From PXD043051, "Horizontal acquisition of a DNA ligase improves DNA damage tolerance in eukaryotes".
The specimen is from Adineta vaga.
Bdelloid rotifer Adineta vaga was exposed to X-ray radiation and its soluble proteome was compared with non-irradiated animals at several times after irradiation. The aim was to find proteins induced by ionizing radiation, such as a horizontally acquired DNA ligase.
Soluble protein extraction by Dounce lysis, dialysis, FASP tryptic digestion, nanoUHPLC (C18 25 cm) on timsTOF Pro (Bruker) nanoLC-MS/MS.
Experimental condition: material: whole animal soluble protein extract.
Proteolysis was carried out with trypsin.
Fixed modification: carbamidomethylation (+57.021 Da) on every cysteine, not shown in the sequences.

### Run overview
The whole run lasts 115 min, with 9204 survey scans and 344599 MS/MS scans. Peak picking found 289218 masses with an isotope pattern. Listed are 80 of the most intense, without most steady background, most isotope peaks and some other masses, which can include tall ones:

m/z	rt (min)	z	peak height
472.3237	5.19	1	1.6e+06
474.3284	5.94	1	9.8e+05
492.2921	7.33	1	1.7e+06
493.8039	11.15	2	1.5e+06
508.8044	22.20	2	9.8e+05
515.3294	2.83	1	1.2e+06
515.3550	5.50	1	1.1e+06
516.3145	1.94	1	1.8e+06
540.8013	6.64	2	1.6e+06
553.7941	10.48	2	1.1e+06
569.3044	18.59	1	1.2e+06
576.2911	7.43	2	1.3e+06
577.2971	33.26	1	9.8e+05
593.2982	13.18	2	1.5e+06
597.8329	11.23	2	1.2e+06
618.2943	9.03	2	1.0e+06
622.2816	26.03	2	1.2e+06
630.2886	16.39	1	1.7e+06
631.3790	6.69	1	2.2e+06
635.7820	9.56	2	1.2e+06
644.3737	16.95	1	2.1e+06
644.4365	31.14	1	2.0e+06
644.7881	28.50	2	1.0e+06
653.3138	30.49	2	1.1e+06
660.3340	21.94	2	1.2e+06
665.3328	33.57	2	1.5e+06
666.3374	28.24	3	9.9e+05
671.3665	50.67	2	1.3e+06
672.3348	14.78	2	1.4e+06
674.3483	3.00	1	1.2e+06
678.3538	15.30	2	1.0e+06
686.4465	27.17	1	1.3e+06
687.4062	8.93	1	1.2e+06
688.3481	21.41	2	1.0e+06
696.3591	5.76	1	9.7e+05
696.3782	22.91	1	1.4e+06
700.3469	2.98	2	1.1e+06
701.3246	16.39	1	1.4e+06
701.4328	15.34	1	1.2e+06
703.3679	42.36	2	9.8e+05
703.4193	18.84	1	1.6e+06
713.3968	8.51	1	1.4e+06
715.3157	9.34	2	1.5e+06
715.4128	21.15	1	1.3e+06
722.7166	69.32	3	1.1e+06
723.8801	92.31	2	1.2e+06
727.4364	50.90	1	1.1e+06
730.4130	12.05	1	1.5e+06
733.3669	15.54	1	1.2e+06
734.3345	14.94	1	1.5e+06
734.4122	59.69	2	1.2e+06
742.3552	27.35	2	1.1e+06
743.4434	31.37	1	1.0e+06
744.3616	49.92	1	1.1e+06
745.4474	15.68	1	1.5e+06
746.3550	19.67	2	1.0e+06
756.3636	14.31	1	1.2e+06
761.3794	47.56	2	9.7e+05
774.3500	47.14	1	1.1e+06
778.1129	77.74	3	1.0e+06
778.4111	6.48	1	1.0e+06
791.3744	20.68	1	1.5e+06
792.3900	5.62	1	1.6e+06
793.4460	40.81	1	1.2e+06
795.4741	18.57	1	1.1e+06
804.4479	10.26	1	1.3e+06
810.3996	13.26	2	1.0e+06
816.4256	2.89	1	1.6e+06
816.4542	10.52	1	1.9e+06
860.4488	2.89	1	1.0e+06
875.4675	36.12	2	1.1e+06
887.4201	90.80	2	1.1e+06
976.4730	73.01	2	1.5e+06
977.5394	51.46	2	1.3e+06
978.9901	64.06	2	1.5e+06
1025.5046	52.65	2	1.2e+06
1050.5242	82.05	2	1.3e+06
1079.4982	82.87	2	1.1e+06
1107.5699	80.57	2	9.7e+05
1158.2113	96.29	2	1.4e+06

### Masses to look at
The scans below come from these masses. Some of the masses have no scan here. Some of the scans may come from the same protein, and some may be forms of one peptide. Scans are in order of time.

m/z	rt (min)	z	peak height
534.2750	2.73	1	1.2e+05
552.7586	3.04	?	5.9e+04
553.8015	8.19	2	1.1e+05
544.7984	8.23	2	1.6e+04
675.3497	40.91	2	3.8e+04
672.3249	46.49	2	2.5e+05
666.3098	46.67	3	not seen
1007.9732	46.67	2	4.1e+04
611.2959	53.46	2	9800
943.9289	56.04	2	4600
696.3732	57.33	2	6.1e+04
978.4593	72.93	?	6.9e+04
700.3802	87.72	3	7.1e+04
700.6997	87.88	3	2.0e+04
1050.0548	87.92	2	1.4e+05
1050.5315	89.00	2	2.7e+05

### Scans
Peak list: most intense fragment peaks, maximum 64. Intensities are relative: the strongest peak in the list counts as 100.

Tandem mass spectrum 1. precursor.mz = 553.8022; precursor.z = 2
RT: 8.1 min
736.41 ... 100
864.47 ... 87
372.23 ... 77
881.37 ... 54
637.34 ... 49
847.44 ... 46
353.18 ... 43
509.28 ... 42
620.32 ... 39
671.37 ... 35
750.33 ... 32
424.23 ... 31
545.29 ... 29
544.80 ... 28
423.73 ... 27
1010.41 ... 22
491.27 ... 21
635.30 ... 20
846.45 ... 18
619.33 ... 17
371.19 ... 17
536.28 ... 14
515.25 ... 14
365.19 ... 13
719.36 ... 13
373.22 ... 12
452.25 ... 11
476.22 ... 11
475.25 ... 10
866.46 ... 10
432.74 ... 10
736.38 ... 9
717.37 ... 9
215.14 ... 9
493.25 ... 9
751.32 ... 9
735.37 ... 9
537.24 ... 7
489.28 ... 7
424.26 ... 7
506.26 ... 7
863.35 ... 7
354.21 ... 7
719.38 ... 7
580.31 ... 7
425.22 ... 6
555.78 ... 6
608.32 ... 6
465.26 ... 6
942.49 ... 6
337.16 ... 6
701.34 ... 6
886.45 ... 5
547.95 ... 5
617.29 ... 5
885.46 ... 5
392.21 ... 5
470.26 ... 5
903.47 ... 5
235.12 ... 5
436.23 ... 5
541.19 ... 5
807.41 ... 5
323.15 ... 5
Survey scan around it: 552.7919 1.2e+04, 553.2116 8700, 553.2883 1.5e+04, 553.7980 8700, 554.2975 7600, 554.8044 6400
Putative peptide: EIQVQHPAGK - 0.99
Peak labels:
736.41 ... 100 <y7>
864.47 ... 87 <y8>
372.23 ... 77 <y4>
881.37 ... 54 <?>
637.34 ... 49 <y6>
847.44 ... 46 <y8-NH3>
353.18 ... 43 <b3-H2O>
509.28 ... 42 <y5>
620.32 ... 39 <y6-NH3>
671.37 ... 35 <?>
750.33 ... 32 <?>
424.23 ... 31 <y8-NH3²⁺>
545.29 ... 29 <p-NH3²⁺>
544.80 ... 28 <p-H2O²⁺>
423.73 ... 27 <?>
1010.41 ... 22 <?>
491.27 ... 21 <?>
635.30 ... 20 <?>
846.45 ... 18 <?>
619.33 ... 17 <?>
371.19 ... 17 <b3>
536.28 ... 14 <?>
515.25 ... 14 <?>
365.19 ... 13 <int. VQH>
719.36 ... 13 <?>
373.22 ... 12 <?>
452.25 ... 11 <b4-H2O>
476.22 ... 11 <?>
475.25 ... 10 <?>
866.46 ... 10 <?>
432.74 ... 10 <y8²⁺>
736.38 ... 9 <?>
717.37 ... 9 <b6-H2O>
215.14 ... 9 <a2>
493.25 ... 9 <int. QVQH>
751.32 ... 9 <?>
735.37 ... 9 <b6>
537.24 ... 7 <?>
489.28 ... 7 <y9²⁺>
424.26 ... 7 <?>
506.26 ... 7 <?>
863.35 ... 7 <?>
354.21 ... 7 <y4-H2O>
719.38 ... 7 <y7-NH3>
580.31 ... 7 <b5-H2O>
425.22 ... 6 <?>
555.78 ... 6 <?>
608.32 ... 6 <?>
465.26 ... 6 <?>
942.49 ... 6 <?>
337.16 ... 6 <?>
701.34 ... 6 <?>
886.45 ... 5 <b8-NH3>
547.95 ... 5 <?>
617.29 ... 5 <?>
885.46 ... 5 <b8-H2O>
392.21 ... 5 <?>
470.26 ... 5 <b4>
903.47 ... 5 <b8>
235.12 ... 5 <int. HP>
436.23 ... 5 <?>
541.19 ... 5 <?>
807.41 ... 5 <?>
323.15 ... 5 <?>

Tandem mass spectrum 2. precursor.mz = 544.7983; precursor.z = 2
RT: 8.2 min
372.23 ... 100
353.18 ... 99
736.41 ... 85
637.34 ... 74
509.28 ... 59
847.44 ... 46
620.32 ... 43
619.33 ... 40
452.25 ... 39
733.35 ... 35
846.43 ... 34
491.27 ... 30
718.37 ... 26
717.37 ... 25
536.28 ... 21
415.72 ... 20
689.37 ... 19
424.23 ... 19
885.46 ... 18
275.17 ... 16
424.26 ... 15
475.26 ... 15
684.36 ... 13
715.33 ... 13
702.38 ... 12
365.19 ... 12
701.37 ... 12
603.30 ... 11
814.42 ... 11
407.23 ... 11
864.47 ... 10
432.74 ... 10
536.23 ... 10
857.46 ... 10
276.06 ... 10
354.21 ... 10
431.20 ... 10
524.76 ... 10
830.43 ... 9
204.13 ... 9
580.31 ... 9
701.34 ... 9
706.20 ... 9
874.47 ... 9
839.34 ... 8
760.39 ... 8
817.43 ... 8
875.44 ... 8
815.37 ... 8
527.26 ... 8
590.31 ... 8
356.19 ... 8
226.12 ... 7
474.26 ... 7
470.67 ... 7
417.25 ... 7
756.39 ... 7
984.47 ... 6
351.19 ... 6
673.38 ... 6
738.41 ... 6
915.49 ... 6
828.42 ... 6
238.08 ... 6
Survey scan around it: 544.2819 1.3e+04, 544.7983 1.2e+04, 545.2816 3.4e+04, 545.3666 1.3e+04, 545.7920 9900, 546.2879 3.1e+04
Compared with scan 1, the neutral mass is about 18.01 Da lighter. Recurring here: scan 1's y4, y5, y6, y7, y8 and y8²⁺. Shifted by that mass: that scan's b3 to 353.18, b4 to 452.25, b6 to 717.37, b8 to 885.46.
Putative peptide: (pyro)-EIQVQHPAGK - 0.75
Peak labels:
372.23 ... 100 <y4>
353.18 ... 99 <b3>
736.41 ... 85 <y7>
637.34 ... 74 <y6>
509.28 ... 59 <y5>
847.44 ... 46 <y8-NH3>
620.32 ... 43 <y6-NH3>
619.33 ... 40 <?>
452.25 ... 39 <b4>
733.35 ... 35 <?>
846.43 ... 34 <?>
491.27 ... 30 <?>
718.37 ... 26 <?>
717.37 ... 25 <b6>
536.28 ... 21 <p-NH3²⁺>
415.72 ... 20 <?>
689.37 ... 19 <a6>
424.23 ... 19 <y8-NH3²⁺>
885.46 ... 18 <b8>
275.17 ... 16 <y3>
424.26 ... 15 <a4>
475.26 ... 15 <?>
684.36 ... 13 <?>
715.33 ... 13 <?>
702.38 ... 12 <?>
365.19 ... 12 <int. VQH>
701.37 ... 12 <?>
603.30 ... 11 <?>
814.42 ... 11 <b7>
407.23 ... 11 <?>
864.47 ... 10 <y8>
432.74 ... 10 <y8²⁺>
536.23 ... 10 <?>
857.46 ... 10 <a8>
276.06 ... 10 <?>
354.21 ... 10 <?>
431.20 ... 10 <?>
524.76 ... 10 <?>
830.43 ... 9 <?>
204.13 ... 9 <y2>
580.31 ... 9 <b5>
701.34 ... 9 <?>
706.20 ... 9 <?>
874.47 ... 9 <?>
839.34 ... 8 <?>
760.39 ... 8 <?>
817.43 ... 8 <?>
875.44 ... 8 <?>
815.37 ... 8 <?>
527.26 ... 8 <?>
590.31 ... 8 <?>
356.19 ... 8 <int. QVQ>
226.12 ... 7 <int. PAG>
474.26 ... 7 <?>
470.67 ... 7 <?>
417.25 ... 7 <?>
756.39 ... 7 <?>
984.47 ... 6 <?>
351.19 ... 6 <?>
673.38 ... 6 <?>
738.41 ... 6 <?>
915.49 ... 6 <?>
828.42 ... 6 <?>
238.08 ... 6 <?>

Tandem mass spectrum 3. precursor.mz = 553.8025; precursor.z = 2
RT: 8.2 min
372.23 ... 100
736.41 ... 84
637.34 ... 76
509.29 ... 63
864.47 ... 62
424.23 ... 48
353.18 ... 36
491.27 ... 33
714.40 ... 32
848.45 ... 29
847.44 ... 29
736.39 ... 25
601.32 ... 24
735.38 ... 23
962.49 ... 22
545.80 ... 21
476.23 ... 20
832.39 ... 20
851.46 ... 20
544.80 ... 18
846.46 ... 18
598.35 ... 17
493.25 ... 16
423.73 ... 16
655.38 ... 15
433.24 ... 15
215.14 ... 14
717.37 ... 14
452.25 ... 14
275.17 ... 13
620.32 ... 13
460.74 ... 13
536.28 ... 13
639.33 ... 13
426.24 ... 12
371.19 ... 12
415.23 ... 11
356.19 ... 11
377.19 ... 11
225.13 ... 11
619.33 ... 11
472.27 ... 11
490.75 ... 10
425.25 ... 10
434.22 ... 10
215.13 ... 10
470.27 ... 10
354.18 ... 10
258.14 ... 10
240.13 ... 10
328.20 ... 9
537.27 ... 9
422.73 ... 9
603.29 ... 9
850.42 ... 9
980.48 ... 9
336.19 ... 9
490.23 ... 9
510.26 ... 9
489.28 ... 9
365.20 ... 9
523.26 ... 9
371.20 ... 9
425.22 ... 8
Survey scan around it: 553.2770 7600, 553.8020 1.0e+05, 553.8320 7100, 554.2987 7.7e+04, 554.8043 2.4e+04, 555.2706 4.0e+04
The same precursor as scan 1 and at about the same time. Recurring here: that scan's b4, b6, y4, y5, y6, y7, y8 and y9²⁺.
Putative peptide: EIQVQHPAGK - 0.99
Peak labels:
372.23 ... 100 <y4>
736.41 ... 84 <y7>
637.34 ... 76 <y6>
509.29 ... 63 <y5>
864.47 ... 62 <y8>
424.23 ... 48 <y8-NH3²⁺>
353.18 ... 36 <b3-H2O>
491.27 ... 33 <?>
714.40 ... 32 <?>
848.45 ... 29 <y8-NH3 13C>
847.44 ... 29 <y8-NH3>
736.39 ... 25 <?>
601.32 ... 24 <?>
735.38 ... 23 <b6>
962.49 ... 22 <?>
545.80 ... 21 <?>
476.23 ... 20 <?>
832.39 ... 20 <?>
851.46 ... 20 <?>
544.80 ... 18 <p-H2O²⁺>
846.46 ... 18 <?>
598.35 ... 17 <?>
493.25 ... 16 <int. QVQH>
423.73 ... 16 <?>
655.38 ... 15 <?>
433.24 ... 15 <?>
215.14 ... 14 <a2>
717.37 ... 14 <b6-H2O>
452.25 ... 14 <b8²⁺>
275.17 ... 13 <y3>
620.32 ... 13 <y6-NH3>
460.74 ... 13 <?>
536.28 ... 13 <?>
639.33 ... 13 <?>
426.24 ... 12 <?>
371.19 ... 12 <b3>
415.23 ... 11 <?>
356.19 ... 11 <int. QVQ>
377.19 ... 11 <?>
225.13 ... 11 <b2-H2O>
619.33 ... 11 <?>
472.27 ... 11 <?>
490.75 ... 10 <?>
425.25 ... 10 <?>
434.22 ... 10 <int. QHPA>
215.13 ... 10 <?>
470.27 ... 10 <b4>
354.18 ... 10 <?>
258.14 ... 10 <y3-NH3>
240.13 ... 10 <?>
328.20 ... 9 <?>
537.27 ... 9 <?>
422.73 ... 9 <?>
603.29 ... 9 <?>
850.42 ... 9 <?>
980.48 ... 9 <?>
336.19 ... 9 <?>
490.23 ... 9 <?>
510.26 ... 9 <?>
489.28 ... 9 <y9²⁺>
365.20 ... 9 <?>
523.26 ... 9 <?>
371.20 ... 9 <?>
425.22 ... 8 <?>

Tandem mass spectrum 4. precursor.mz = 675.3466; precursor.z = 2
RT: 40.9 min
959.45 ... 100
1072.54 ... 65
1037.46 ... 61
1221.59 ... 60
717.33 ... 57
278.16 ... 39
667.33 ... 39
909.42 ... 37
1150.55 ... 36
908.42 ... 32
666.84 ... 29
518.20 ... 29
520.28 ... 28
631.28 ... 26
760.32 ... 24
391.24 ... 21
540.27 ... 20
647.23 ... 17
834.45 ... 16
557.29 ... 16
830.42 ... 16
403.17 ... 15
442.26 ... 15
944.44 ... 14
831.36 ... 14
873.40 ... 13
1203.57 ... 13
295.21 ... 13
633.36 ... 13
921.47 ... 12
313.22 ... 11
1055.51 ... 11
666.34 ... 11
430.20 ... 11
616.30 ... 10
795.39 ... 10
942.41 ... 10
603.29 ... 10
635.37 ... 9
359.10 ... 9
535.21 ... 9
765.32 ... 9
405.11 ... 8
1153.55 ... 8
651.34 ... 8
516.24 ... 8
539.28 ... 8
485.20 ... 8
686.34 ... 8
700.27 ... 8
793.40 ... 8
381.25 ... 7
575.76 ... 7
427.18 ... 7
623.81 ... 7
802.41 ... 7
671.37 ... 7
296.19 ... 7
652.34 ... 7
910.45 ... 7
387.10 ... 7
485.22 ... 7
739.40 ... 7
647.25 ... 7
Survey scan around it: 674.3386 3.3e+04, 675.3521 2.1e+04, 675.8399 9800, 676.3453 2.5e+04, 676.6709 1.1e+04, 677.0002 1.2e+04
Putative peptide: KALEDCIEIMK - 0.99
Peak labels:
959.45 ... 100 <b8>
1072.54 ... 65 <b9>
1037.46 ... 61 <y8>
1221.59 ... 60 <y10>
717.33 ... 57 <b6>
278.16 ... 39 <y2>
667.33 ... 39 <?>
909.42 ... 37 <y7 13C>
1150.55 ... 36 <y9>
908.42 ... 32 <y7>
666.84 ... 29 <p-NH3²⁺>
518.20 ... 29 <int. LEDC>
520.28 ... 28 <y4>
631.28 ... 26 <?>
760.32 ... 24 <?>
391.24 ... 21 <y3>
540.27 ... 20 <b5-NH3>
647.23 ... 17 <?>
834.45 ... 16 <?>
557.29 ... 16 <b5>
830.42 ... 16 <b7>
403.17 ... 15 <?>
442.26 ... 15 <b4>
944.44 ... 14 <?>
831.36 ... 14 <?>
873.40 ... 13 <?>
1203.57 ... 13 <b10>
295.21 ... 13 <b3-H2O>
633.36 ... 13 <y5>
921.47 ... 12 <?>
313.22 ... 11 <b3>
1055.51 ... 11 <b9-NH3>
666.34 ... 11 <p-H2O²⁺>
430.20 ... 11 <?>
616.30 ... 10 <?>
795.39 ... 10 <?>
942.41 ... 10 <b8-NH3>
603.29 ... 10 <?>
635.37 ... 9 <?>
359.10 ... 9 <?>
535.21 ... 9 <?>
765.32 ... 9 <?>
405.11 ... 8 <int. EDC>
1153.55 ... 8 <?>
651.34 ... 8 <?>
516.24 ... 8 <?>
539.28 ... 8 <b5-H2O>
485.20 ... 8 <?>
686.34 ... 8 <?>
700.27 ... 8 <?>
793.40 ... 8 <y6>
381.25 ... 7 <?>
575.76 ... 7 <?>
427.18 ... 7 <?>
623.81 ... 7 <?>
802.41 ... 7 <a7>
671.37 ... 7 <?>
296.19 ... 7 <b3-NH3>
652.34 ... 7 <?>
910.45 ... 7 <?>
387.10 ... 7 <int. EDC-H2O>
485.22 ... 7 <?>
739.40 ... 7 <?>
647.25 ... 7 <?>

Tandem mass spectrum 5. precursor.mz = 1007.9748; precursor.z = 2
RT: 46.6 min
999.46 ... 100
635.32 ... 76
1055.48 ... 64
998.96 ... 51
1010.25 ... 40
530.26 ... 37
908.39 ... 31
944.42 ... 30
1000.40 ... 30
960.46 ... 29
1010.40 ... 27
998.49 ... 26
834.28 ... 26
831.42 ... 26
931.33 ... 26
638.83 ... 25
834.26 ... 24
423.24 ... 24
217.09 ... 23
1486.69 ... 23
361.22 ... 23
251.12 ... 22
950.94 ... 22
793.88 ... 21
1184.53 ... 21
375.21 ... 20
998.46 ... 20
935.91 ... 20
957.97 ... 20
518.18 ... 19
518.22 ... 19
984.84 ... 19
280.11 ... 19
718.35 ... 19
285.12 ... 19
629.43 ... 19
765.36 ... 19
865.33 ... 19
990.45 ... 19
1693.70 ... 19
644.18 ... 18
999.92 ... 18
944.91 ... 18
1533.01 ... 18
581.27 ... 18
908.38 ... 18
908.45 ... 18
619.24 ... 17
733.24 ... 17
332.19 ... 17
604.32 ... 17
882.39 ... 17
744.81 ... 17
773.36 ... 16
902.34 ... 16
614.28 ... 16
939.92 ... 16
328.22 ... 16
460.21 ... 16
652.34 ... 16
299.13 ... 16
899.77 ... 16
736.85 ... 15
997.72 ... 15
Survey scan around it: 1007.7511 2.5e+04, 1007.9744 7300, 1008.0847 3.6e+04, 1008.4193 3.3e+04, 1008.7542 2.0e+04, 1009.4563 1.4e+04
Putative peptide: KGESQTSLEFSGEPDFTR - 0.90
Peak labels:
999.46 ... 100 <p-NH3²⁺>
635.32 ... 76 <y5>
1055.48 ... 64 <y9>
998.96 ... 51 <p-H2O²⁺>
1010.25 ... 40 <?>
530.26 ... 37 <b5>
908.39 ... 31 <y8>
944.42 ... 30 <?>
1000.40 ... 30 <?>
960.46 ... 29 <b9>
1010.40 ... 27 <?>
998.49 ... 26 <?>
834.28 ... 26 <?>
831.42 ... 26 <b8>
931.33 ... 26 <?>
638.83 ... 25 <?>
834.26 ... 24 <?>
423.24 ... 24 <y3>
217.09 ... 23 <?>
1486.69 ... 23 <?>
361.22 ... 23 <?>
251.12 ... 22 <?>
950.94 ... 22 <?>
793.88 ... 21 <?>
1184.53 ... 21 <y10>
375.21 ... 20 <?>
998.46 ... 20 <?>
935.91 ... 20 <?>
957.97 ... 20 <?>
518.18 ... 19 <?>
518.22 ... 19 <?>
984.84 ... 19 <?>
280.11 ... 19 <?>
718.35 ... 19 <b7>
285.12 ... 19 <?>
629.43 ... 19 <?>
765.36 ... 19 <?>
865.33 ... 19 <?>
990.45 ... 19 <?>
1693.70 ... 19 <?>
644.18 ... 18 <?>
999.92 ... 18 <?>
944.91 ... 18 <?>
1533.01 ... 18 <?>
581.27 ... 18 <?>
908.38 ... 18 <?>
908.45 ... 18 <?>
619.24 ... 17 <?>
733.24 ... 17 <?>
332.19 ... 17 <?>
604.32 ... 17 <?>
882.39 ... 17 <?>
744.81 ... 17 <?>
773.36 ... 16 <?>
902.34 ... 16 <?>
614.28 ... 16 <b6-NH3>
939.92 ... 16 <?>
328.22 ... 16 <?>
460.21 ... 16 <?>
652.34 ... 16 <?>
299.13 ... 16 <?>
899.77 ... 16 <?>
736.85 ... 15 <?>
997.72 ... 15 <?>

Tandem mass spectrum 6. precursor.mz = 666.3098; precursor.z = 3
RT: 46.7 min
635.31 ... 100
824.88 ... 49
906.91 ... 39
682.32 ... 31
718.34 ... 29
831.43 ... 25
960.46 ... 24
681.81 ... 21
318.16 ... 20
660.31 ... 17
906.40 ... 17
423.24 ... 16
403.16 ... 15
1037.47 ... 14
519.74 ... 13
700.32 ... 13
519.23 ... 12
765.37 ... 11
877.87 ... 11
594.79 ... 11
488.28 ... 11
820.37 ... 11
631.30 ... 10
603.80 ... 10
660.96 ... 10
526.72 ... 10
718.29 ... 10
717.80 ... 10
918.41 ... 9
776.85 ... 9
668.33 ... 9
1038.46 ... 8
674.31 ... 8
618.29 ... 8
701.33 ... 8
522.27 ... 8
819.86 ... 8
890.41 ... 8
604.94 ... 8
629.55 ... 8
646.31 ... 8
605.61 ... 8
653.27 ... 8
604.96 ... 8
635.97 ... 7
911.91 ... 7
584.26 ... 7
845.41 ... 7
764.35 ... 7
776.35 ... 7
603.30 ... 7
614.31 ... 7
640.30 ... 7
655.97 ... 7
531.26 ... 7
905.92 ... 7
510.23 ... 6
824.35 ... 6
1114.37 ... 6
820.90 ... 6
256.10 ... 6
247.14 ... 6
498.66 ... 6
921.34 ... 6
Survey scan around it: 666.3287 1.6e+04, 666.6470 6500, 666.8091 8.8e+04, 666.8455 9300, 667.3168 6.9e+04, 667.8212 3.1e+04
Relative to scan 5, the neutral mass is about 18.03 Da lighter. Shared peaks include that scan's b7, b8, b9, y3 and y5. Moved by the same mass: that scan's y9 to 1037.47.
Putative peptide: KGESQTSLEFS(-h2o)GEPDFTR - 0.85
Peak labels:
635.31 ... 100 <y5>
824.88 ... 49 <?>
906.91 ... 39 <?>
682.32 ... 31 <b13²⁺ 13C>
718.34 ... 29 <b7>
831.43 ... 25 <b8>
960.46 ... 24 <b9>
681.81 ... 21 <b13²⁺>
318.16 ... 20 <y5²⁺>
660.31 ... 17 <p-H2O³⁺>
906.40 ... 17 <y16²⁺>
423.24 ... 16 <y3>
403.16 ... 15 <int. EFS(-h2o)G>
1037.47 ... 14 <y9>
519.74 ... 13 <y9²⁺ 13C>
700.32 ... 13 <b7-H2O>
519.23 ... 12 <y9²⁺>
765.37 ... 11 <?>
877.87 ... 11 <?>
594.79 ... 11 <?>
488.28 ... 11 <?>
820.37 ... 11 <?>
631.30 ... 10 <b6>
603.80 ... 10 <?>
660.96 ... 10 <?>
526.72 ... 10 <?>
718.29 ... 10 <?>
717.80 ... 10 <?>
918.41 ... 9 <?>
776.85 ... 9 <?>
668.33 ... 9 <?>
1038.46 ... 8 <?>
674.31 ... 8 <?>
618.29 ... 8 <y5-NH3>
701.33 ... 8 <?>
522.27 ... 8 <?>
819.86 ... 8 <?>
890.41 ... 8 <y8>
604.94 ... 8 <?>
629.55 ... 8 <?>
646.31 ... 8 <?>
605.61 ... 8 <?>
653.27 ... 8 <?>
604.96 ... 8 <?>
635.97 ... 7 <?>
911.91 ... 7 <b17²⁺>
584.26 ... 7 <?>
845.41 ... 7 <?>
764.35 ... 7 <y6>
776.35 ... 7 <?>
603.30 ... 7 <?>
614.31 ... 7 <?>
640.30 ... 7 <y11²⁺>
655.97 ... 7 <?>
531.26 ... 7 <?>
905.92 ... 7 <?>
510.23 ... 6 <y9-H2O²⁺>
824.35 ... 6 <?>
1114.37 ... 6 <?>
820.90 ... 6 <?>
256.10 ... 6 <?>
247.14 ... 6 <?>
498.66 ... 6 <?>
921.34 ... 6 <?>

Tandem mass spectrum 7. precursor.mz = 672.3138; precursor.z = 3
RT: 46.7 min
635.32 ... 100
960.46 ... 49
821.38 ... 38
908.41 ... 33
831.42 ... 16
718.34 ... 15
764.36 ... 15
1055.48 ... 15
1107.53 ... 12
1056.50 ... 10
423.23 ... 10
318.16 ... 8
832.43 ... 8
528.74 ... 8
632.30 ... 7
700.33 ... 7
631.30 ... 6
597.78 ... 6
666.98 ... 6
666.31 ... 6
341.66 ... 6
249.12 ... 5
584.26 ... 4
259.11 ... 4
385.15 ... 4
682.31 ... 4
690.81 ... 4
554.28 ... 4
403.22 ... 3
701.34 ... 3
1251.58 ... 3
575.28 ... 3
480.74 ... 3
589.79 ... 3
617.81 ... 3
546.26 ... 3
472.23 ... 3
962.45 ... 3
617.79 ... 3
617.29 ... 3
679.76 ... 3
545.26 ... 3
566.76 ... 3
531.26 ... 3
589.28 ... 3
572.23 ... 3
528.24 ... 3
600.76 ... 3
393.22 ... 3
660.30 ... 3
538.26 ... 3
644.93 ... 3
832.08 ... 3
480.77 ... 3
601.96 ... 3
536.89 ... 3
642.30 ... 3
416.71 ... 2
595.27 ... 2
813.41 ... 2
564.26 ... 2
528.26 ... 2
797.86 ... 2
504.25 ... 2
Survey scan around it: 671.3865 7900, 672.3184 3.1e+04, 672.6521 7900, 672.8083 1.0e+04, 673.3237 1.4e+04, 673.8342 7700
The same neutral mass as scan 5, at another charge and at about the same time. The peaks in common include scan 5's b7, b8, b9, y3, y5, y8 and y9.
Putative peptide: KGESQTSLEFSGEPDFTR - 0.99
Peak labels:
635.32 ... 100 <y5>
960.46 ... 49 <b9>
821.38 ... 38 <y7>
908.41 ... 33 <y8>
831.42 ... 16 <b8>
718.34 ... 15 <b7>
764.36 ... 15 <y6>
1055.48 ... 15 <y9>
1107.53 ... 12 <b10>
1056.50 ... 10 <?>
423.23 ... 10 <y3>
318.16 ... 8 <y5²⁺>
832.43 ... 8 <?>
528.74 ... 8 <?>
632.30 ... 7 <?>
700.33 ... 7 <b7-H2O>
631.30 ... 6 <b6>
597.78 ... 6 <b11²⁺>
666.98 ... 6 <?>
666.31 ... 6 <p-H2O³⁺>
341.66 ... 6 <?>
249.12 ... 5 <int. FT>
584.26 ... 4 <y10-NH3²⁺>
259.11 ... 4 <?>
385.15 ... 4 <?>
682.31 ... 4 <b13-NH3²⁺>
690.81 ... 4 <b13²⁺>
554.28 ... 4 <b10²⁺>
403.22 ... 3 <?>
701.34 ... 3 <?>
1251.58 ... 3 <b12>
575.28 ... 3 <?>
480.74 ... 3 <b9²⁺>
589.79 ... 3 <?>
617.81 ... 3 <?>
546.26 ... 3 <?>
472.23 ... 3 <b9-NH3²⁺>
962.45 ... 3 <?>
617.79 ... 3 <?>
617.29 ... 3 <y5-H2O>
679.76 ... 3 <?>
545.26 ... 3 <b10-H2O²⁺>
566.76 ... 3 <?>
531.26 ... 3 <?>
589.28 ... 3 <b11-NH3²⁺>
572.23 ... 3 <?>
528.24 ... 3 <y9²⁺>
600.76 ... 3 <?>
393.22 ... 3 <?>
660.30 ... 3 <?>
538.26 ... 3 <y4>
644.93 ... 3 <?>
832.08 ... 3 <?>
480.77 ... 3 <?>
601.96 ... 3 <?>
536.89 ... 3 <?>
642.30 ... 3 <?>
416.71 ... 2 <?>
595.27 ... 2 <?>
813.41 ... 2 <b8-H2O>
564.26 ... 2 <?>
528.26 ... 2 <?>
797.86 ... 2 <?>
504.25 ... 2 <?>

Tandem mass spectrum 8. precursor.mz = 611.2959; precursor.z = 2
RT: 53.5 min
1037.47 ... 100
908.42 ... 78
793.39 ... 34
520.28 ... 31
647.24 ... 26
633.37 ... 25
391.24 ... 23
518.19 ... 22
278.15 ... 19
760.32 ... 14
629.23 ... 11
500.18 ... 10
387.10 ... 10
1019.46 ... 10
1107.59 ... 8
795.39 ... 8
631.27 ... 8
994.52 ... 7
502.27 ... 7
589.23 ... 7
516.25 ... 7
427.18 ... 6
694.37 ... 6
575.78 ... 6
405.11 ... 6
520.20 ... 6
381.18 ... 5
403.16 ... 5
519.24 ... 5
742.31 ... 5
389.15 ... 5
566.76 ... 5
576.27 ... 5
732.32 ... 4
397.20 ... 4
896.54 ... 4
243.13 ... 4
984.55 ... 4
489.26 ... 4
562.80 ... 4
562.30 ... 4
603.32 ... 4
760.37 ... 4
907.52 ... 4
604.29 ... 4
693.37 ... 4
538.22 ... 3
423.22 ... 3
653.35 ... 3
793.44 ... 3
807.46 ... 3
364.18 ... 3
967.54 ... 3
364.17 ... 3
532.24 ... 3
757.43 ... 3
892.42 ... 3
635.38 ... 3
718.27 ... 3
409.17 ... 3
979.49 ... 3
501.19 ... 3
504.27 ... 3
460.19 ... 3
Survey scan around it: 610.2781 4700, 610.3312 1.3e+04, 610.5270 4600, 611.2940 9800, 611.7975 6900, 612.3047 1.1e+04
Compared with scan 4, this peptide measures about 128.10 Da lighter. Recurring here: scan 4's y2, y3, y4, y5, y6, y7 and y8. Shifted by that mass: that scan's b6 to 589.23 (b5 here).
Putative peptide: ALEDCIEIMK - 0.99
Peak labels:
1037.47 ... 100 <y8>
908.42 ... 78 <y7>
793.39 ... 34 <y6>
520.28 ... 31 <y4>
647.24 ... 26 <?>
633.37 ... 25 <y5>
391.24 ... 23 <y3>
518.19 ... 22 <int. LEDC>
278.15 ... 19 <y2>
760.32 ... 14 <?>
629.23 ... 11 <?>
500.18 ... 10 <?>
387.10 ... 10 <int. EDC-H2O>
1019.46 ... 10 <y8-H2O>
1107.59 ... 8 <?>
795.39 ... 8 <?>
631.27 ... 8 <?>
994.52 ... 7 <?>
502.27 ... 7 <y4-H2O>
589.23 ... 7 <b5>
516.25 ... 7 <int. CIEI>
427.18 ... 6 <?>
694.37 ... 6 <?>
575.78 ... 6 <y9²⁺>
405.11 ... 6 <int. EDC>
520.20 ... 6 <?>
381.18 ... 5 <?>
403.16 ... 5 <int. CIE>
519.24 ... 5 <y8²⁺>
742.31 ... 5 <?>
389.15 ... 5 <int. DCI>
566.76 ... 5 <?>
576.27 ... 5 <?>
732.32 ... 4 <?>
397.20 ... 4 <y6²⁺>
896.54 ... 4 <?>
243.13 ... 4 <int. LE>
984.55 ... 4 <?>
489.26 ... 4 <?>
562.80 ... 4 <?>
562.30 ... 4 <?>
603.32 ... 4 <?>
760.37 ... 4 <?>
907.52 ... 4 <?>
604.29 ... 4 <?>
693.37 ... 4 <?>
538.22 ... 3 <?>
423.22 ... 3 <?>
653.35 ... 3 <?>
793.44 ... 3 <?>
807.46 ... 3 <?>
364.18 ... 3 <?>
967.54 ... 3 <?>
364.17 ... 3 <?>
532.24 ... 3 <?>
757.43 ... 3 <?>
892.42 ... 3 <?>
635.38 ... 3 <?>
718.27 ... 3 <?>
409.17 ... 3 <?>
979.49 ... 3 <?>
501.19 ... 3 <?>
504.27 ... 3 <?>
460.19 ... 3 <?>

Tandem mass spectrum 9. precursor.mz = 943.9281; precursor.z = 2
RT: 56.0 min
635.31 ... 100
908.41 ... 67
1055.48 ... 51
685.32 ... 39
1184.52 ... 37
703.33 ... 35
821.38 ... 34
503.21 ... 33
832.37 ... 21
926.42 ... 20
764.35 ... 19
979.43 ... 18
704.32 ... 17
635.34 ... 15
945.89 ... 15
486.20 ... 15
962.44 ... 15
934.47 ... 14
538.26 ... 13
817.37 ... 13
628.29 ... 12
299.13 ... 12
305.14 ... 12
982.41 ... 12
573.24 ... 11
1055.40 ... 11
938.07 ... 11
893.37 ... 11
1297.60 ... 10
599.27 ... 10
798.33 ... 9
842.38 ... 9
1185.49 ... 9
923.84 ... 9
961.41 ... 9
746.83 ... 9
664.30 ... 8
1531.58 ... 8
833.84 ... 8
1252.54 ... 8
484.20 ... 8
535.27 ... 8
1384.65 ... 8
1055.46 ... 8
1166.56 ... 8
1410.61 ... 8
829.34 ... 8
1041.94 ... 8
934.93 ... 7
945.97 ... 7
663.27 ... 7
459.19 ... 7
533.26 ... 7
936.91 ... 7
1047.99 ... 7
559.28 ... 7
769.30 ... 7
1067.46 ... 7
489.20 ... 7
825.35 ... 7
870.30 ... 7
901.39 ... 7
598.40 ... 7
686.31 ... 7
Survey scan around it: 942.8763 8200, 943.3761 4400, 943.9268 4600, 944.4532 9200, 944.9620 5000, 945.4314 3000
Relative to scan 7, the neutral mass is about 128.08 Da lighter. Recurring here: that scan's y4, y5, y6, y7, y8 and y9. Shifted by that mass: that scan's b8 to 703.33 (b7 here), b9 to 832.37 (b8 here), b10 to 979.43 (b9 here).
Putative peptide: GESQTSLEFSGEPDFTR - 0.99
Peak labels:
635.31 ... 100 <y5>
908.41 ... 67 <y8>
1055.48 ... 51 <y9>
685.32 ... 39 <b7-H2O>
1184.52 ... 37 <y10>
703.33 ... 35 <b7>
821.38 ... 34 <y7>
503.21 ... 33 <b5>
832.37 ... 21 <b8>
926.42 ... 20 <?>
764.35 ... 19 <y6>
979.43 ... 18 <b9>
704.32 ... 17 <?>
635.34 ... 15 <?>
945.89 ... 15 <?>
486.20 ... 15 <?>
962.44 ... 15 <?>
934.47 ... 14 <?>
538.26 ... 13 <y4>
817.37 ... 13 <?>
628.29 ... 12 <?>
299.13 ... 12 <?>
305.14 ... 12 <?>
982.41 ... 12 <?>
573.24 ... 11 <?>
1055.40 ... 11 <?>
938.07 ... 11 <?>
893.37 ... 11 <?>
1297.60 ... 10 <y11>
599.27 ... 10 <?>
798.33 ... 9 <?>
842.38 ... 9 <y15-NH3²⁺>
1185.49 ... 9 <?>
923.84 ... 9 <?>
961.41 ... 9 <b9-H2O>
746.83 ... 9 <?>
664.30 ... 8 <?>
1531.58 ... 8 <?>
833.84 ... 8 <?>
1252.54 ... 8 <b12>
484.20 ... 8 <?>
535.27 ... 8 <?>
1384.65 ... 8 <y12>
1055.46 ... 8 <?>
1166.56 ... 8 <?>
1410.61 ... 8 <?>
829.34 ... 8 <?>
1041.94 ... 8 <?>
934.93 ... 7 <p-H2O²⁺>
945.97 ... 7 <?>
663.27 ... 7 <?>
459.19 ... 7 <?>
533.26 ... 7 <?>
936.91 ... 7 <?>
1047.99 ... 7 <?>
559.28 ... 7 <?>
769.30 ... 7 <?>
1067.46 ... 7 <?>
489.20 ... 7 <int. EPDF>
825.35 ... 7 <?>
870.30 ... 7 <?>
901.39 ... 7 <?>
598.40 ... 7 <?>
686.31 ... 7 <b7-NH3>

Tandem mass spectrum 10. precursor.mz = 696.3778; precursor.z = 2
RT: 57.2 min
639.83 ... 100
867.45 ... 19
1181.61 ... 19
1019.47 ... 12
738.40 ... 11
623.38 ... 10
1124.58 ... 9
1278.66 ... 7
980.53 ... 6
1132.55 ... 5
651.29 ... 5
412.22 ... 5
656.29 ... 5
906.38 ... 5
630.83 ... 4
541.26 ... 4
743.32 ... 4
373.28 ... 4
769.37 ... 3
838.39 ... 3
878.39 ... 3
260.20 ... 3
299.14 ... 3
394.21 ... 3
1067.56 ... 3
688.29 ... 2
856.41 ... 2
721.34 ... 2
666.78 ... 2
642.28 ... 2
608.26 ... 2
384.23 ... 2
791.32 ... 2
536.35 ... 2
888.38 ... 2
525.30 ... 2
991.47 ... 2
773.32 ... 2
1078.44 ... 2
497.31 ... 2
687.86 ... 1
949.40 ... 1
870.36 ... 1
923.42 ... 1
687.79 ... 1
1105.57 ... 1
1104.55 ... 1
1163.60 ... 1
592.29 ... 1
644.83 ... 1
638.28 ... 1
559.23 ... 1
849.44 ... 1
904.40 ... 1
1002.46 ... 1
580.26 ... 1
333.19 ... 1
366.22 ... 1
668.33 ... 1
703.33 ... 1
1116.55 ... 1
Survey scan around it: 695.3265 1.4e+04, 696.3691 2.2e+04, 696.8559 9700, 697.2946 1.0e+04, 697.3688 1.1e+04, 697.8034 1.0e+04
Putative peptide: IPGGSIEDSYLLK - 0.99
Peak labels:
639.83 ... 100 <y12²⁺>
867.45 ... 19 <y7>
1181.61 ... 19 <y11>
1019.47 ... 12 <b10>
738.40 ... 11 <y6>
623.38 ... 10 <y5>
1124.58 ... 9 <y10>
1278.66 ... 7 <y12>
980.53 ... 6 <y8>
1132.55 ... 5 <b11>
651.29 ... 5 <?>
412.22 ... 5 <b5>
656.29 ... 5 <?>
906.38 ... 5 <?>
630.83 ... 4 <y12-H2O²⁺>
541.26 ... 4 <int. PGGSIE>
743.32 ... 4 <?>
373.28 ... 4 <y3>
769.37 ... 3 <b8>
838.39 ... 3 <b9-H2O>
878.39 ... 3 <?>
260.20 ... 3 <y2>
299.14 ... 3 <int. PGGS>
394.21 ... 3 <b5-H2O>
1067.56 ... 3 <y9>
688.29 ... 2 <?>
856.41 ... 2 <b9>
721.34 ... 2 <?>
666.78 ... 2 <?>
642.28 ... 2 <?>
608.26 ... 2 <?>
384.23 ... 2 <a5>
791.32 ... 2 <?>
536.35 ... 2 <y4>
888.38 ... 2 <?>
525.30 ... 2 <b6>
991.47 ... 2 <a10>
773.32 ... 2 <?>
1078.44 ... 2 <?>
497.31 ... 2 <a6>
687.86 ... 1 <p-NH3²⁺>
949.40 ... 1 <?>
870.36 ... 1 <?>
923.42 ... 1 <?>
687.79 ... 1 <?>
1105.57 ... 1 <?>
1104.55 ... 1 <?>
1163.60 ... 1 <y11-H2O>
592.29 ... 1 <?>
644.83 ... 1 <?>
638.28 ... 1 <?>
559.23 ... 1 <?>
849.44 ... 1 <y7-H2O>
904.40 ... 1 <?>
1002.46 ... 1 <?>
580.26 ... 1 <?>
333.19 ... 1 <?>
366.22 ... 1 <?>
668.33 ... 1 <?>
703.33 ... 1 <?>
1116.55 ... 1 <?>

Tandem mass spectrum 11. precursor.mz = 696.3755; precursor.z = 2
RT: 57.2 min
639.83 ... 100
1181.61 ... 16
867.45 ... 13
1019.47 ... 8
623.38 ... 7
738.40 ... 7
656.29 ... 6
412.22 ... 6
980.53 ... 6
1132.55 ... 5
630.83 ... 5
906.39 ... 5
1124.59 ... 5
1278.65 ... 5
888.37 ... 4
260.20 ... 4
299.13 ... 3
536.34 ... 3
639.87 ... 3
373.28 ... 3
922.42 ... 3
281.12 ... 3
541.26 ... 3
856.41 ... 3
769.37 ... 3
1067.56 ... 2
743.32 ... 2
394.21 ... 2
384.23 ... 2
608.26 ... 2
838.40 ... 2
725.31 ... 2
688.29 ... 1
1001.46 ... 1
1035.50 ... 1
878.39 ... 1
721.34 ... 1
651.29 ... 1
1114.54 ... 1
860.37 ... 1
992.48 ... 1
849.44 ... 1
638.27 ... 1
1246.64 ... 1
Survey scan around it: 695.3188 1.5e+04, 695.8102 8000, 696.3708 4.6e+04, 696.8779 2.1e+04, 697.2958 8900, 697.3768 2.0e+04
Same precursor as scan 10 and at about the same time. Recurring here: that scan's y6, y7, y8, y9, y10, y11, y12 and y12²⁺.
Putative peptide: IPGGSIEDSYLLK - 0.99
Peak labels:
639.83 ... 100 <y12²⁺>
1181.61 ... 16 <y11>
867.45 ... 13 <y7>
1019.47 ... 8 <b10>
623.38 ... 7 <y5>
738.40 ... 7 <y6>
656.29 ... 6 <?>
412.22 ... 6 <b5>
980.53 ... 6 <y8>
1132.55 ... 5 <b11>
630.83 ... 5 <y12-H2O²⁺>
906.39 ... 5 <?>
1124.59 ... 5 <y10>
1278.65 ... 5 <y12>
888.37 ... 4 <?>
260.20 ... 4 <y2>
299.13 ... 3 <int. PGGS>
536.34 ... 3 <y4>
639.87 ... 3 <?>
373.28 ... 3 <y3>
922.42 ... 3 <?>
281.12 ... 3 <?>
541.26 ... 3 <int. PGGSIE>
856.41 ... 3 <b9>
769.37 ... 3 <b8>
1067.56 ... 2 <y9>
743.32 ... 2 <?>
394.21 ... 2 <b5-H2O>
384.23 ... 2 <a5>
608.26 ... 2 <?>
838.40 ... 2 <b9-H2O>
725.31 ... 2 <?>
688.29 ... 1 <?>
1001.46 ... 1 <b10-H2O>
1035.50 ... 1 <?>
878.39 ... 1 <?>
721.34 ... 1 <?>
651.29 ... 1 <?>
1114.54 ... 1 <b11-H2O>
860.37 ... 1 <?>
992.48 ... 1 <?>
849.44 ... 1 <y7-H2O>
638.27 ... 1 <?>
1246.64 ... 1 <?>

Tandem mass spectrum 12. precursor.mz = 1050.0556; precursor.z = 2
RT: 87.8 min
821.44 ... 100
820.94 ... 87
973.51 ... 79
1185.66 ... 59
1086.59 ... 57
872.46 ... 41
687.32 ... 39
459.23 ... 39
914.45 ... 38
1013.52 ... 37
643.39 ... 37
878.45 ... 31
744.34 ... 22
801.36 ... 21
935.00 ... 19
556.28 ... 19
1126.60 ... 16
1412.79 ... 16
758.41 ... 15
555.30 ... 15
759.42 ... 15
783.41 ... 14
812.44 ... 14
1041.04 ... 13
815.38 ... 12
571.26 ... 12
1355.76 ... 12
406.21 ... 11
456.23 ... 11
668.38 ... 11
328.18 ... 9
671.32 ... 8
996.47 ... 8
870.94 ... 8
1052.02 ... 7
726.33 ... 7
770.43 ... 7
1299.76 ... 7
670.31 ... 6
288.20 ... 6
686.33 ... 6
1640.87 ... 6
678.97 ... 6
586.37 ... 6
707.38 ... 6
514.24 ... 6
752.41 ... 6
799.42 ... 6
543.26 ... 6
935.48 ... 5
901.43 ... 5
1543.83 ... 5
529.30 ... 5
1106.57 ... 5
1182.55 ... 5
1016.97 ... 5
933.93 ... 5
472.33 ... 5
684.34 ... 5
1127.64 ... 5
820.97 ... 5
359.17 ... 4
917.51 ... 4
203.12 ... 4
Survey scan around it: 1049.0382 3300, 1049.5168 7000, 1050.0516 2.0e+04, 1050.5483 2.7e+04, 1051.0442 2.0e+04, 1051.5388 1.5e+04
Putative peptide: MVLDPMGGIVLTNDGNAILR - 0.99
Peak labels:
821.44 ... 100 <y16²⁺ 13C>
820.94 ... 87 <y16²⁺>
973.51 ... 79 <y9>
1185.66 ... 59 <y11>
1086.59 ... 57 <y10>
872.46 ... 41 <y8>
687.32 ... 39 <b6>
459.23 ... 39 <b4>
914.45 ... 38 <b9>
1013.52 ... 37 <b10>
643.39 ... 37 <y6>
878.45 ... 31 <y17²⁺>
744.34 ... 22 <b7>
801.36 ... 21 <b8>
935.00 ... 19 <y18²⁺>
556.28 ... 19 <b5>
1126.60 ... 16 <b11>
1412.79 ... 16 <y14>
758.41 ... 15 <y7>
555.30 ... 15 <int. PMGGIV>
759.42 ... 15 <?>
783.41 ... 14 <?>
812.44 ... 14 <y16-NH3²⁺>
1041.04 ... 13 <p-H2O²⁺>
815.38 ... 12 <?>
571.26 ... 12 <?>
1355.76 ... 12 <y13>
406.21 ... 11 <?>
456.23 ... 11 <int. PMGGI>
668.38 ... 11 <?>
328.18 ... 9 <?>
671.32 ... 8 <?>
996.47 ... 8 <?>
870.94 ... 8 <?>
1052.02 ... 7 <?>
726.33 ... 7 <b7-H2O>
770.43 ... 7 <?>
1299.76 ... 7 <?>
670.31 ... 6 <?>
288.20 ... 6 <y2>
686.33 ... 6 <?>
1640.87 ... 6 <y16>
678.97 ... 6 <?>
586.37 ... 6 <y5>
707.38 ... 6 <?>
514.24 ... 6 <?>
752.41 ... 6 <?>
799.42 ... 6 <?>
543.26 ... 6 <?>
935.48 ... 5 <?>
901.43 ... 5 <?>
1543.83 ... 5 <y15>
529.30 ... 5 <?>
1106.57 ... 5 <?>
1182.55 ... 5 <?>
1016.97 ... 5 <?>
933.93 ... 5 <?>
472.33 ... 5 <y4>
684.34 ... 5 <?>
1127.64 ... 5 <?>
820.97 ... 5 <?>
359.17 ... 4 <?>
917.51 ... 4 <?>
203.12 ... 4 <?>

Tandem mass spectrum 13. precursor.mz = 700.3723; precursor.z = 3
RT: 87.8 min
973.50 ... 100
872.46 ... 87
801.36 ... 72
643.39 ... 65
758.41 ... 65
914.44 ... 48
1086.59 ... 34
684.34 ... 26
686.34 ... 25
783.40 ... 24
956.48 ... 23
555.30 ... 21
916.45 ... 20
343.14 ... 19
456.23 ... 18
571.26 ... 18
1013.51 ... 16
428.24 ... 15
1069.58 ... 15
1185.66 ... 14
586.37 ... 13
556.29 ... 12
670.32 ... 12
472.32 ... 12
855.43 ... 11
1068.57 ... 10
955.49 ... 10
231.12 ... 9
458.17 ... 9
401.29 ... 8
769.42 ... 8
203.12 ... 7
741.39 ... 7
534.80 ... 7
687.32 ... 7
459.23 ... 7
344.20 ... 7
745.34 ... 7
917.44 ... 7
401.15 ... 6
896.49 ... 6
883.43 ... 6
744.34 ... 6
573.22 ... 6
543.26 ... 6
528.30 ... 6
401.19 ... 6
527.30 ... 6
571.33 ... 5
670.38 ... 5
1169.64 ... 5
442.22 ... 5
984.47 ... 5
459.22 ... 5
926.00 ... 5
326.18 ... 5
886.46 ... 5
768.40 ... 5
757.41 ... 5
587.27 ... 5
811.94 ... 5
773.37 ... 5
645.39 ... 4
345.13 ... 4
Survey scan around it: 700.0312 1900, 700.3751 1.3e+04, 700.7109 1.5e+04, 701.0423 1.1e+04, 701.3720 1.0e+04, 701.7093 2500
The same neutral mass as scan 12, in a different charge state and at about the same time. The peaks in common include that scan's y4, y5, y6, y7, y8, y9, y10 and y11.
Putative peptide: MVLDPMGGIVLTNDGNAILR - 0.99
Peak labels:
973.50 ... 100 <y9>
872.46 ... 87 <y8>
801.36 ... 72 <b8>
643.39 ... 65 <y6>
758.41 ... 65 <y7>
914.44 ... 48 <b9>
1086.59 ... 34 <y10>
684.34 ... 26 <?>
686.34 ... 25 <?>
783.40 ... 24 <?>
956.48 ... 23 <y9-NH3>
555.30 ... 21 <int. PMGGIV>
916.45 ... 20 <?>
343.14 ... 19 <int. PMGG>
456.23 ... 18 <int. PMGGI>
571.26 ... 18 <?>
1013.51 ... 16 <b10>
428.24 ... 15 <?>
1069.58 ... 15 <y10-NH3>
1185.66 ... 14 <y11>
586.37 ... 13 <y5>
556.29 ... 12 <b5>
670.32 ... 12 <?>
472.32 ... 12 <y4>
855.43 ... 11 <y8-NH3>
1068.57 ... 10 <y10-H2O>
955.49 ... 10 <y9-H2O>
231.12 ... 9 <b2>
458.17 ... 9 <?>
401.29 ... 8 <y3>
769.42 ... 8 <?>
203.12 ... 7 <a2>
741.39 ... 7 <y7-NH3>
534.80 ... 7 <y10-H2O²⁺>
687.32 ... 7 <b6>
459.23 ... 7 <b4>
344.20 ... 7 <b3>
745.34 ... 7 <?>
917.44 ... 7 <?>
401.15 ... 6 <int. DPMG>
896.49 ... 6 <?>
883.43 ... 6 <?>
744.34 ... 6 <b7>
573.22 ... 6 <?>
543.26 ... 6 <?>
528.30 ... 6 <?>
401.19 ... 6 <?>
527.30 ... 6 <?>
571.33 ... 5 <?>
670.38 ... 5 <?>
1169.64 ... 5 <?>
442.22 ... 5 <?>
984.47 ... 5 <?>
459.22 ... 5 <?>
926.00 ... 5 <y18-H2O²⁺>
326.18 ... 5 <?>
886.46 ... 5 <?>
768.40 ... 5 <?>
757.41 ... 5 <?>
587.27 ... 5 <?>
811.94 ... 5 <y16-H2O²⁺>
773.37 ... 5 <a8>
645.39 ... 4 <?>
345.13 ... 4 <?>

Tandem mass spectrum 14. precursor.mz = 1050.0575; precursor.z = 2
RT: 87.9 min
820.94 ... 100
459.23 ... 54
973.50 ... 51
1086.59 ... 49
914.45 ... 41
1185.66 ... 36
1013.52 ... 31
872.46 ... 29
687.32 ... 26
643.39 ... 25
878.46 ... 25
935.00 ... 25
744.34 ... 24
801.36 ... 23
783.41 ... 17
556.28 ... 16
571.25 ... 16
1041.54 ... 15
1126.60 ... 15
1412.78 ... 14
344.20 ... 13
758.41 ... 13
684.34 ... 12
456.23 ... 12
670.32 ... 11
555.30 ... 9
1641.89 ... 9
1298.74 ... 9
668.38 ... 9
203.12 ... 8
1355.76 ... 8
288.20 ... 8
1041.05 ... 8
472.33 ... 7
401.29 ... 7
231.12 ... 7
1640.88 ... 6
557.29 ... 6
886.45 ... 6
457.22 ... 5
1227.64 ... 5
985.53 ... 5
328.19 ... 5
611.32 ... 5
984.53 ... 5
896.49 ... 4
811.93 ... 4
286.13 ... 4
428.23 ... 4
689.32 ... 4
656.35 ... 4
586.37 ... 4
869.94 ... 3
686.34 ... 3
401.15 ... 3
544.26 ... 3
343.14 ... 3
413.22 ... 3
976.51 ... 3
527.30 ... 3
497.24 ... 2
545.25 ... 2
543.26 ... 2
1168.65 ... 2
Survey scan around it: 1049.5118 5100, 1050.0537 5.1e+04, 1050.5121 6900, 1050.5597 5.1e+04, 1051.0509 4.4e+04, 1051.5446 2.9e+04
Same precursor as scan 12 and at about the same time. Shared peaks include that scan's y10, y11, y13, y14, y16, y16²⁺, y17²⁺ and y18²⁺.
Putative peptide: MVLDPMGGIVLTNDGNAILR - 0.99
Peak labels:
820.94 ... 100 <y16²⁺>
459.23 ... 54 <b4>
973.50 ... 51 <y9>
1086.59 ... 49 <y10>
914.45 ... 41 <b9>
1185.66 ... 36 <y11>
1013.52 ... 31 <b10>
872.46 ... 29 <y8>
687.32 ... 26 <b6>
643.39 ... 25 <y6>
878.46 ... 25 <y17²⁺>
935.00 ... 25 <y18²⁺>
744.34 ... 24 <b7>
801.36 ... 23 <b8>
783.41 ... 17 <?>
556.28 ... 16 <b5>
571.25 ... 16 <?>
1041.54 ... 15 <p-NH3²⁺>
1126.60 ... 15 <b11>
1412.78 ... 14 <y14>
344.20 ... 13 <b3>
758.41 ... 13 <y7>
684.34 ... 12 <?>
456.23 ... 12 <int. PMGGI>
670.32 ... 11 <?>
555.30 ... 9 <int. PMGGIV>
1641.89 ... 9 <y16 13C>
1298.74 ... 9 <y12>
668.38 ... 9 <?>
203.12 ... 8 <a2>
1355.76 ... 8 <y13>
288.20 ... 8 <y2>
1041.05 ... 8 <p-H2O²⁺>
472.33 ... 7 <y4>
401.29 ... 7 <y3>
231.12 ... 7 <b2>
1640.88 ... 6 <y16>
557.29 ... 6 <?>
886.45 ... 6 <a9>
457.22 ... 5 <?>
1227.64 ... 5 <b12>
985.53 ... 5 <?>
328.19 ... 5 <int. VLD>
611.32 ... 5 <?>
984.53 ... 5 <y19²⁺>
896.49 ... 4 <?>
811.93 ... 4 <y16-H2O²⁺>
286.13 ... 4 <?>
428.23 ... 4 <?>
689.32 ... 4 <?>
656.35 ... 4 <?>
586.37 ... 4 <y5>
869.94 ... 3 <y17-NH3²⁺>
686.34 ... 3 <?>
401.15 ... 3 <int. DPMG>
544.26 ... 3 <?>
343.14 ... 3 <int. PMGG>
413.22 ... 3 <?>
976.51 ... 3 <?>
527.30 ... 3 <?>
497.24 ... 2 <?>
545.25 ... 2 <?>
543.26 ... 2 <?>
1168.65 ... 2 <y11-NH3>

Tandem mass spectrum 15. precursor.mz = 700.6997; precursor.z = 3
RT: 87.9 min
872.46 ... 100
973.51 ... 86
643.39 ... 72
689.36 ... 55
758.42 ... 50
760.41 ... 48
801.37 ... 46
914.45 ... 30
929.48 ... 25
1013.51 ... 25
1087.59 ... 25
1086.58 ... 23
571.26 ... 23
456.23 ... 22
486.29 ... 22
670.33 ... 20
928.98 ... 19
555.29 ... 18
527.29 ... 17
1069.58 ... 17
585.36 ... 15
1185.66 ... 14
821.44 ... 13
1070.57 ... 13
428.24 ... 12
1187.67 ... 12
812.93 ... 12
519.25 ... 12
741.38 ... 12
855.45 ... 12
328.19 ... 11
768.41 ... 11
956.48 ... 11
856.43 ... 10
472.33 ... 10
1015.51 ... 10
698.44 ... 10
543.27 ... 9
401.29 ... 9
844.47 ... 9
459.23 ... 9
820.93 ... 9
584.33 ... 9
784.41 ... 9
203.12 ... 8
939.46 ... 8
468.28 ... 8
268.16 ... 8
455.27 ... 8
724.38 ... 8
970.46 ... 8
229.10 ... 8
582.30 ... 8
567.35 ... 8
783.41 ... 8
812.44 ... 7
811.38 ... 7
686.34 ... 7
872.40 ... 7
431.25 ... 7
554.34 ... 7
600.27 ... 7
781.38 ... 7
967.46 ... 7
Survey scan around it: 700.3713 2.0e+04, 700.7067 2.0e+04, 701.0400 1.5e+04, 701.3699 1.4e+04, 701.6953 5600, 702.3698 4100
Putative peptide: MVLDPMGGIVLTNDGNAILR isolated at M+1 - 0.85
Peak labels:
872.46 ... 100 <y8>
973.51 ... 86 <y9>
643.39 ... 72 <y6>
689.36 ... 55 <?>
758.42 ... 50 <y7>
760.41 ... 48 <?>
801.37 ... 46 <b8>
914.45 ... 30 <b9>
929.48 ... 25 <?>
1013.51 ... 25 <b10>
1087.59 ... 25 <y10 13C>
1086.58 ... 23 <y10>
571.26 ... 23 <?>
456.23 ... 22 <int. PMGGI>
486.29 ... 22 <?>
670.33 ... 20 <?>
928.98 ... 19 <?>
555.29 ... 18 <int. PMGGIV>
527.29 ... 17 <?>
1069.58 ... 17 <y10-NH3>
585.36 ... 15 <?>
1185.66 ... 14 <y11>
821.44 ... 13 <?>
1070.57 ... 13 <?>
428.24 ... 12 <?>
1187.67 ... 12 <?>
812.93 ... 12 <?>
519.25 ... 12 <?>
741.38 ... 12 <y7-NH3>
855.45 ... 12 <?>
328.19 ... 11 <int. VLD>
768.41 ... 11 <?>
956.48 ... 11 <y9-NH3>
856.43 ... 10 <?>
472.33 ... 10 <y4>
1015.51 ... 10 <?>
698.44 ... 10 <?>
543.27 ... 9 <?>
401.29 ... 9 <y3>
844.47 ... 9 <?>
459.23 ... 9 <b4>
820.93 ... 9 <y16²⁺>
584.33 ... 9 <y11-H2O²⁺>
784.41 ... 9 <?>
203.12 ... 8 <a2>
939.46 ... 8 <?>
468.28 ... 8 <?>
268.16 ... 8 <?>
455.27 ... 8 <?>
724.38 ... 8 <?>
970.46 ... 8 <?>
229.10 ... 8 <int. PM>
582.30 ... 8 <?>
567.35 ... 8 <?>
783.41 ... 8 <?>
812.44 ... 7 <y16-NH3²⁺>
811.38 ... 7 <?>
686.34 ... 7 <?>
872.40 ... 7 <?>
431.25 ... 7 <?>
554.34 ... 7 <?>
600.27 ... 7 <?>
781.38 ... 7 <?>
967.46 ... 7 <?>

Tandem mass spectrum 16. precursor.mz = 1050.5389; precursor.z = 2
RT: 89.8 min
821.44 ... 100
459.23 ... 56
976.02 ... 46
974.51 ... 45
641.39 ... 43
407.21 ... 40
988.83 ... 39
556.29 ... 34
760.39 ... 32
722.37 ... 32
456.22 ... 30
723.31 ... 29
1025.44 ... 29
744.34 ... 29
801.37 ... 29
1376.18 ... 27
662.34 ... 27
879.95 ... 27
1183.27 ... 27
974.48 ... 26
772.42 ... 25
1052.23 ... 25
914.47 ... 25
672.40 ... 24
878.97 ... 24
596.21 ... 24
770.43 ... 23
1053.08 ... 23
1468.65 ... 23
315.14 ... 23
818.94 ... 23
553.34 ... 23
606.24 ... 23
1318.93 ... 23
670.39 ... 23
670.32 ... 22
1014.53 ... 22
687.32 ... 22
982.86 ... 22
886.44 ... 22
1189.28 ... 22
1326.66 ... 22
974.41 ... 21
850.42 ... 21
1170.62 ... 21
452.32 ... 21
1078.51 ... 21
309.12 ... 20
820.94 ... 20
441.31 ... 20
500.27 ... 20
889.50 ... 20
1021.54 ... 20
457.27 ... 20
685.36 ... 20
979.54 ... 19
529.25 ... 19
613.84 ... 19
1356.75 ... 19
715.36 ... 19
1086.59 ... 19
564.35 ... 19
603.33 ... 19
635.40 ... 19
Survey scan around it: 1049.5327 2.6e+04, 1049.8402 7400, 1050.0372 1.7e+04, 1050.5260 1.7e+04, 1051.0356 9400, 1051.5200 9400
Putative peptide: MVLDPMGGIVLTN(deam)DGNAILR - 0.15 or MVLDPMGGIVLTNDGN(deam)AILR - 0.10
These differ only in where the modification sits.
Peak labels (first sequence):
821.44 ... 100 <y16²⁺>
459.23 ... 56 <b4>
976.02 ... 46 <y19-H2O²⁺>
974.51 ... 45 <?>
641.39 ... 43 <?>
407.21 ... 40 <?>
988.83 ... 39 <?>
556.29 ... 34 <b5>
760.39 ... 32 <?>
722.37 ... 32 <?>
456.22 ... 30 <?>
723.31 ... 29 <?>
1025.44 ... 29 <?>
744.34 ... 29 <b7>
801.37 ... 29 <b8>
1376.18 ... 27 <?>
662.34 ... 27 <?>
879.95 ... 27 <?>
1183.27 ... 27 <?>
974.48 ... 26 <?>
772.42 ... 25 <?>
1052.23 ... 25 <?>
914.47 ... 25 <?>
672.40 ... 24 <?>
878.97 ... 24 <?>
596.21 ... 24 <?>
770.43 ... 23 <?>
1053.08 ... 23 <?>
1468.65 ... 23 <?>
315.14 ... 23 <?>
818.94 ... 23 <?>
553.34 ... 23 <?>
606.24 ... 23 <?>
1318.93 ... 23 <?>
670.39 ... 23 <?>
670.32 ... 22 <?>
1014.53 ... 22 <?>
687.32 ... 22 <b6>
982.86 ... 22 <?>
886.44 ... 22 <?>
1189.28 ... 22 <?>
1326.66 ... 22 <?>
974.41 ... 21 <?>
850.42 ... 21 <?>
1170.62 ... 21 <?>
452.32 ... 21 <?>
1078.51 ... 21 <?>
309.12 ... 20 <?>
820.94 ... 20 <?>
441.31 ... 20 <?>
500.27 ... 20 <?>
889.50 ... 20 <?>
1021.54 ... 20 <?>
457.27 ... 20 <?>
685.36 ... 20 <?>
979.54 ... 19 <?>
529.25 ... 19 <?>
613.84 ... 19 <?>
1356.75 ... 19 <y13>
715.36 ... 19 <?>
1086.59 ... 19 <?>
564.35 ... 19 <?>
603.33 ... 19 <?>
635.40 ... 19 <?>

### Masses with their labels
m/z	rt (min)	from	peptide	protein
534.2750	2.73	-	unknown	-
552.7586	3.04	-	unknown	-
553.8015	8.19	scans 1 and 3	EIQVQHPAGK	T-complex protein 1 subunit gamma (A0A814BN52)
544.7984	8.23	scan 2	(pyro)-EIQVQHPAGK (uncertain)	T-complex protein 1 subunit gamma (A0A814BN52), if the peptide is right
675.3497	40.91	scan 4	KALEDCIEIMK	T-complex protein 1 subunit gamma (A0A814BN52)
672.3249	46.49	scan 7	KGESQTSLEFSGEPDFTR	T-complex protein 1 subunit gamma (A0A814BN52)
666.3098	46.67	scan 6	KGESQTSLEFS(-h2o)GEPDFTR	T-complex protein 1 subunit gamma (A0A814BN52)
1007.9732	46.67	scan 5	KGESQTSLEFSGEPDFTR	T-complex protein 1 subunit gamma (A0A814BN52)
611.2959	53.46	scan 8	ALEDCIEIMK	T-complex protein 1 subunit gamma (A0A814BN52)
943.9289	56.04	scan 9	GESQTSLEFSGEPDFTR	T-complex protein 1 subunit gamma (A0A814BN52)
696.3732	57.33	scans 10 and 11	IPGGSIEDSYLLK	T-complex protein 1 subunit gamma (A0A814BN52)
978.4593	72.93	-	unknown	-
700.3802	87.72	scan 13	MVLDPMGGIVLTNDGNAILR	T-complex protein 1 subunit gamma (A0A814BN52)
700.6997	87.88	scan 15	MVLDPMGGIVLTNDGNAILR isolated at M+1	T-complex protein 1 subunit gamma (A0A814BN52)
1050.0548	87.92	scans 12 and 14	MVLDPMGGIVLTNDGNAILR	T-complex protein 1 subunit gamma (A0A814BN52)
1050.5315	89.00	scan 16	MVLDPMGGIVLTN(deam)DGNAILR (only a guess)	T-complex protein 1 subunit gamma (A0A814BN52), if the peptide is right

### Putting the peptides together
- Scans 1, 3, 4, 5, 6, 7, 8, 9, 10, 11, 12, 13, 14 and 15: 7 peptides of T-complex protein 1 subunit gamma (EDS130_LOCUS12986, A0A814BN52, Adineta ricciae). These scans cover residues 54-83, 133-143, 210-222 and 255-272 of its 574 residues. Scans 2 and 16 may belong here too.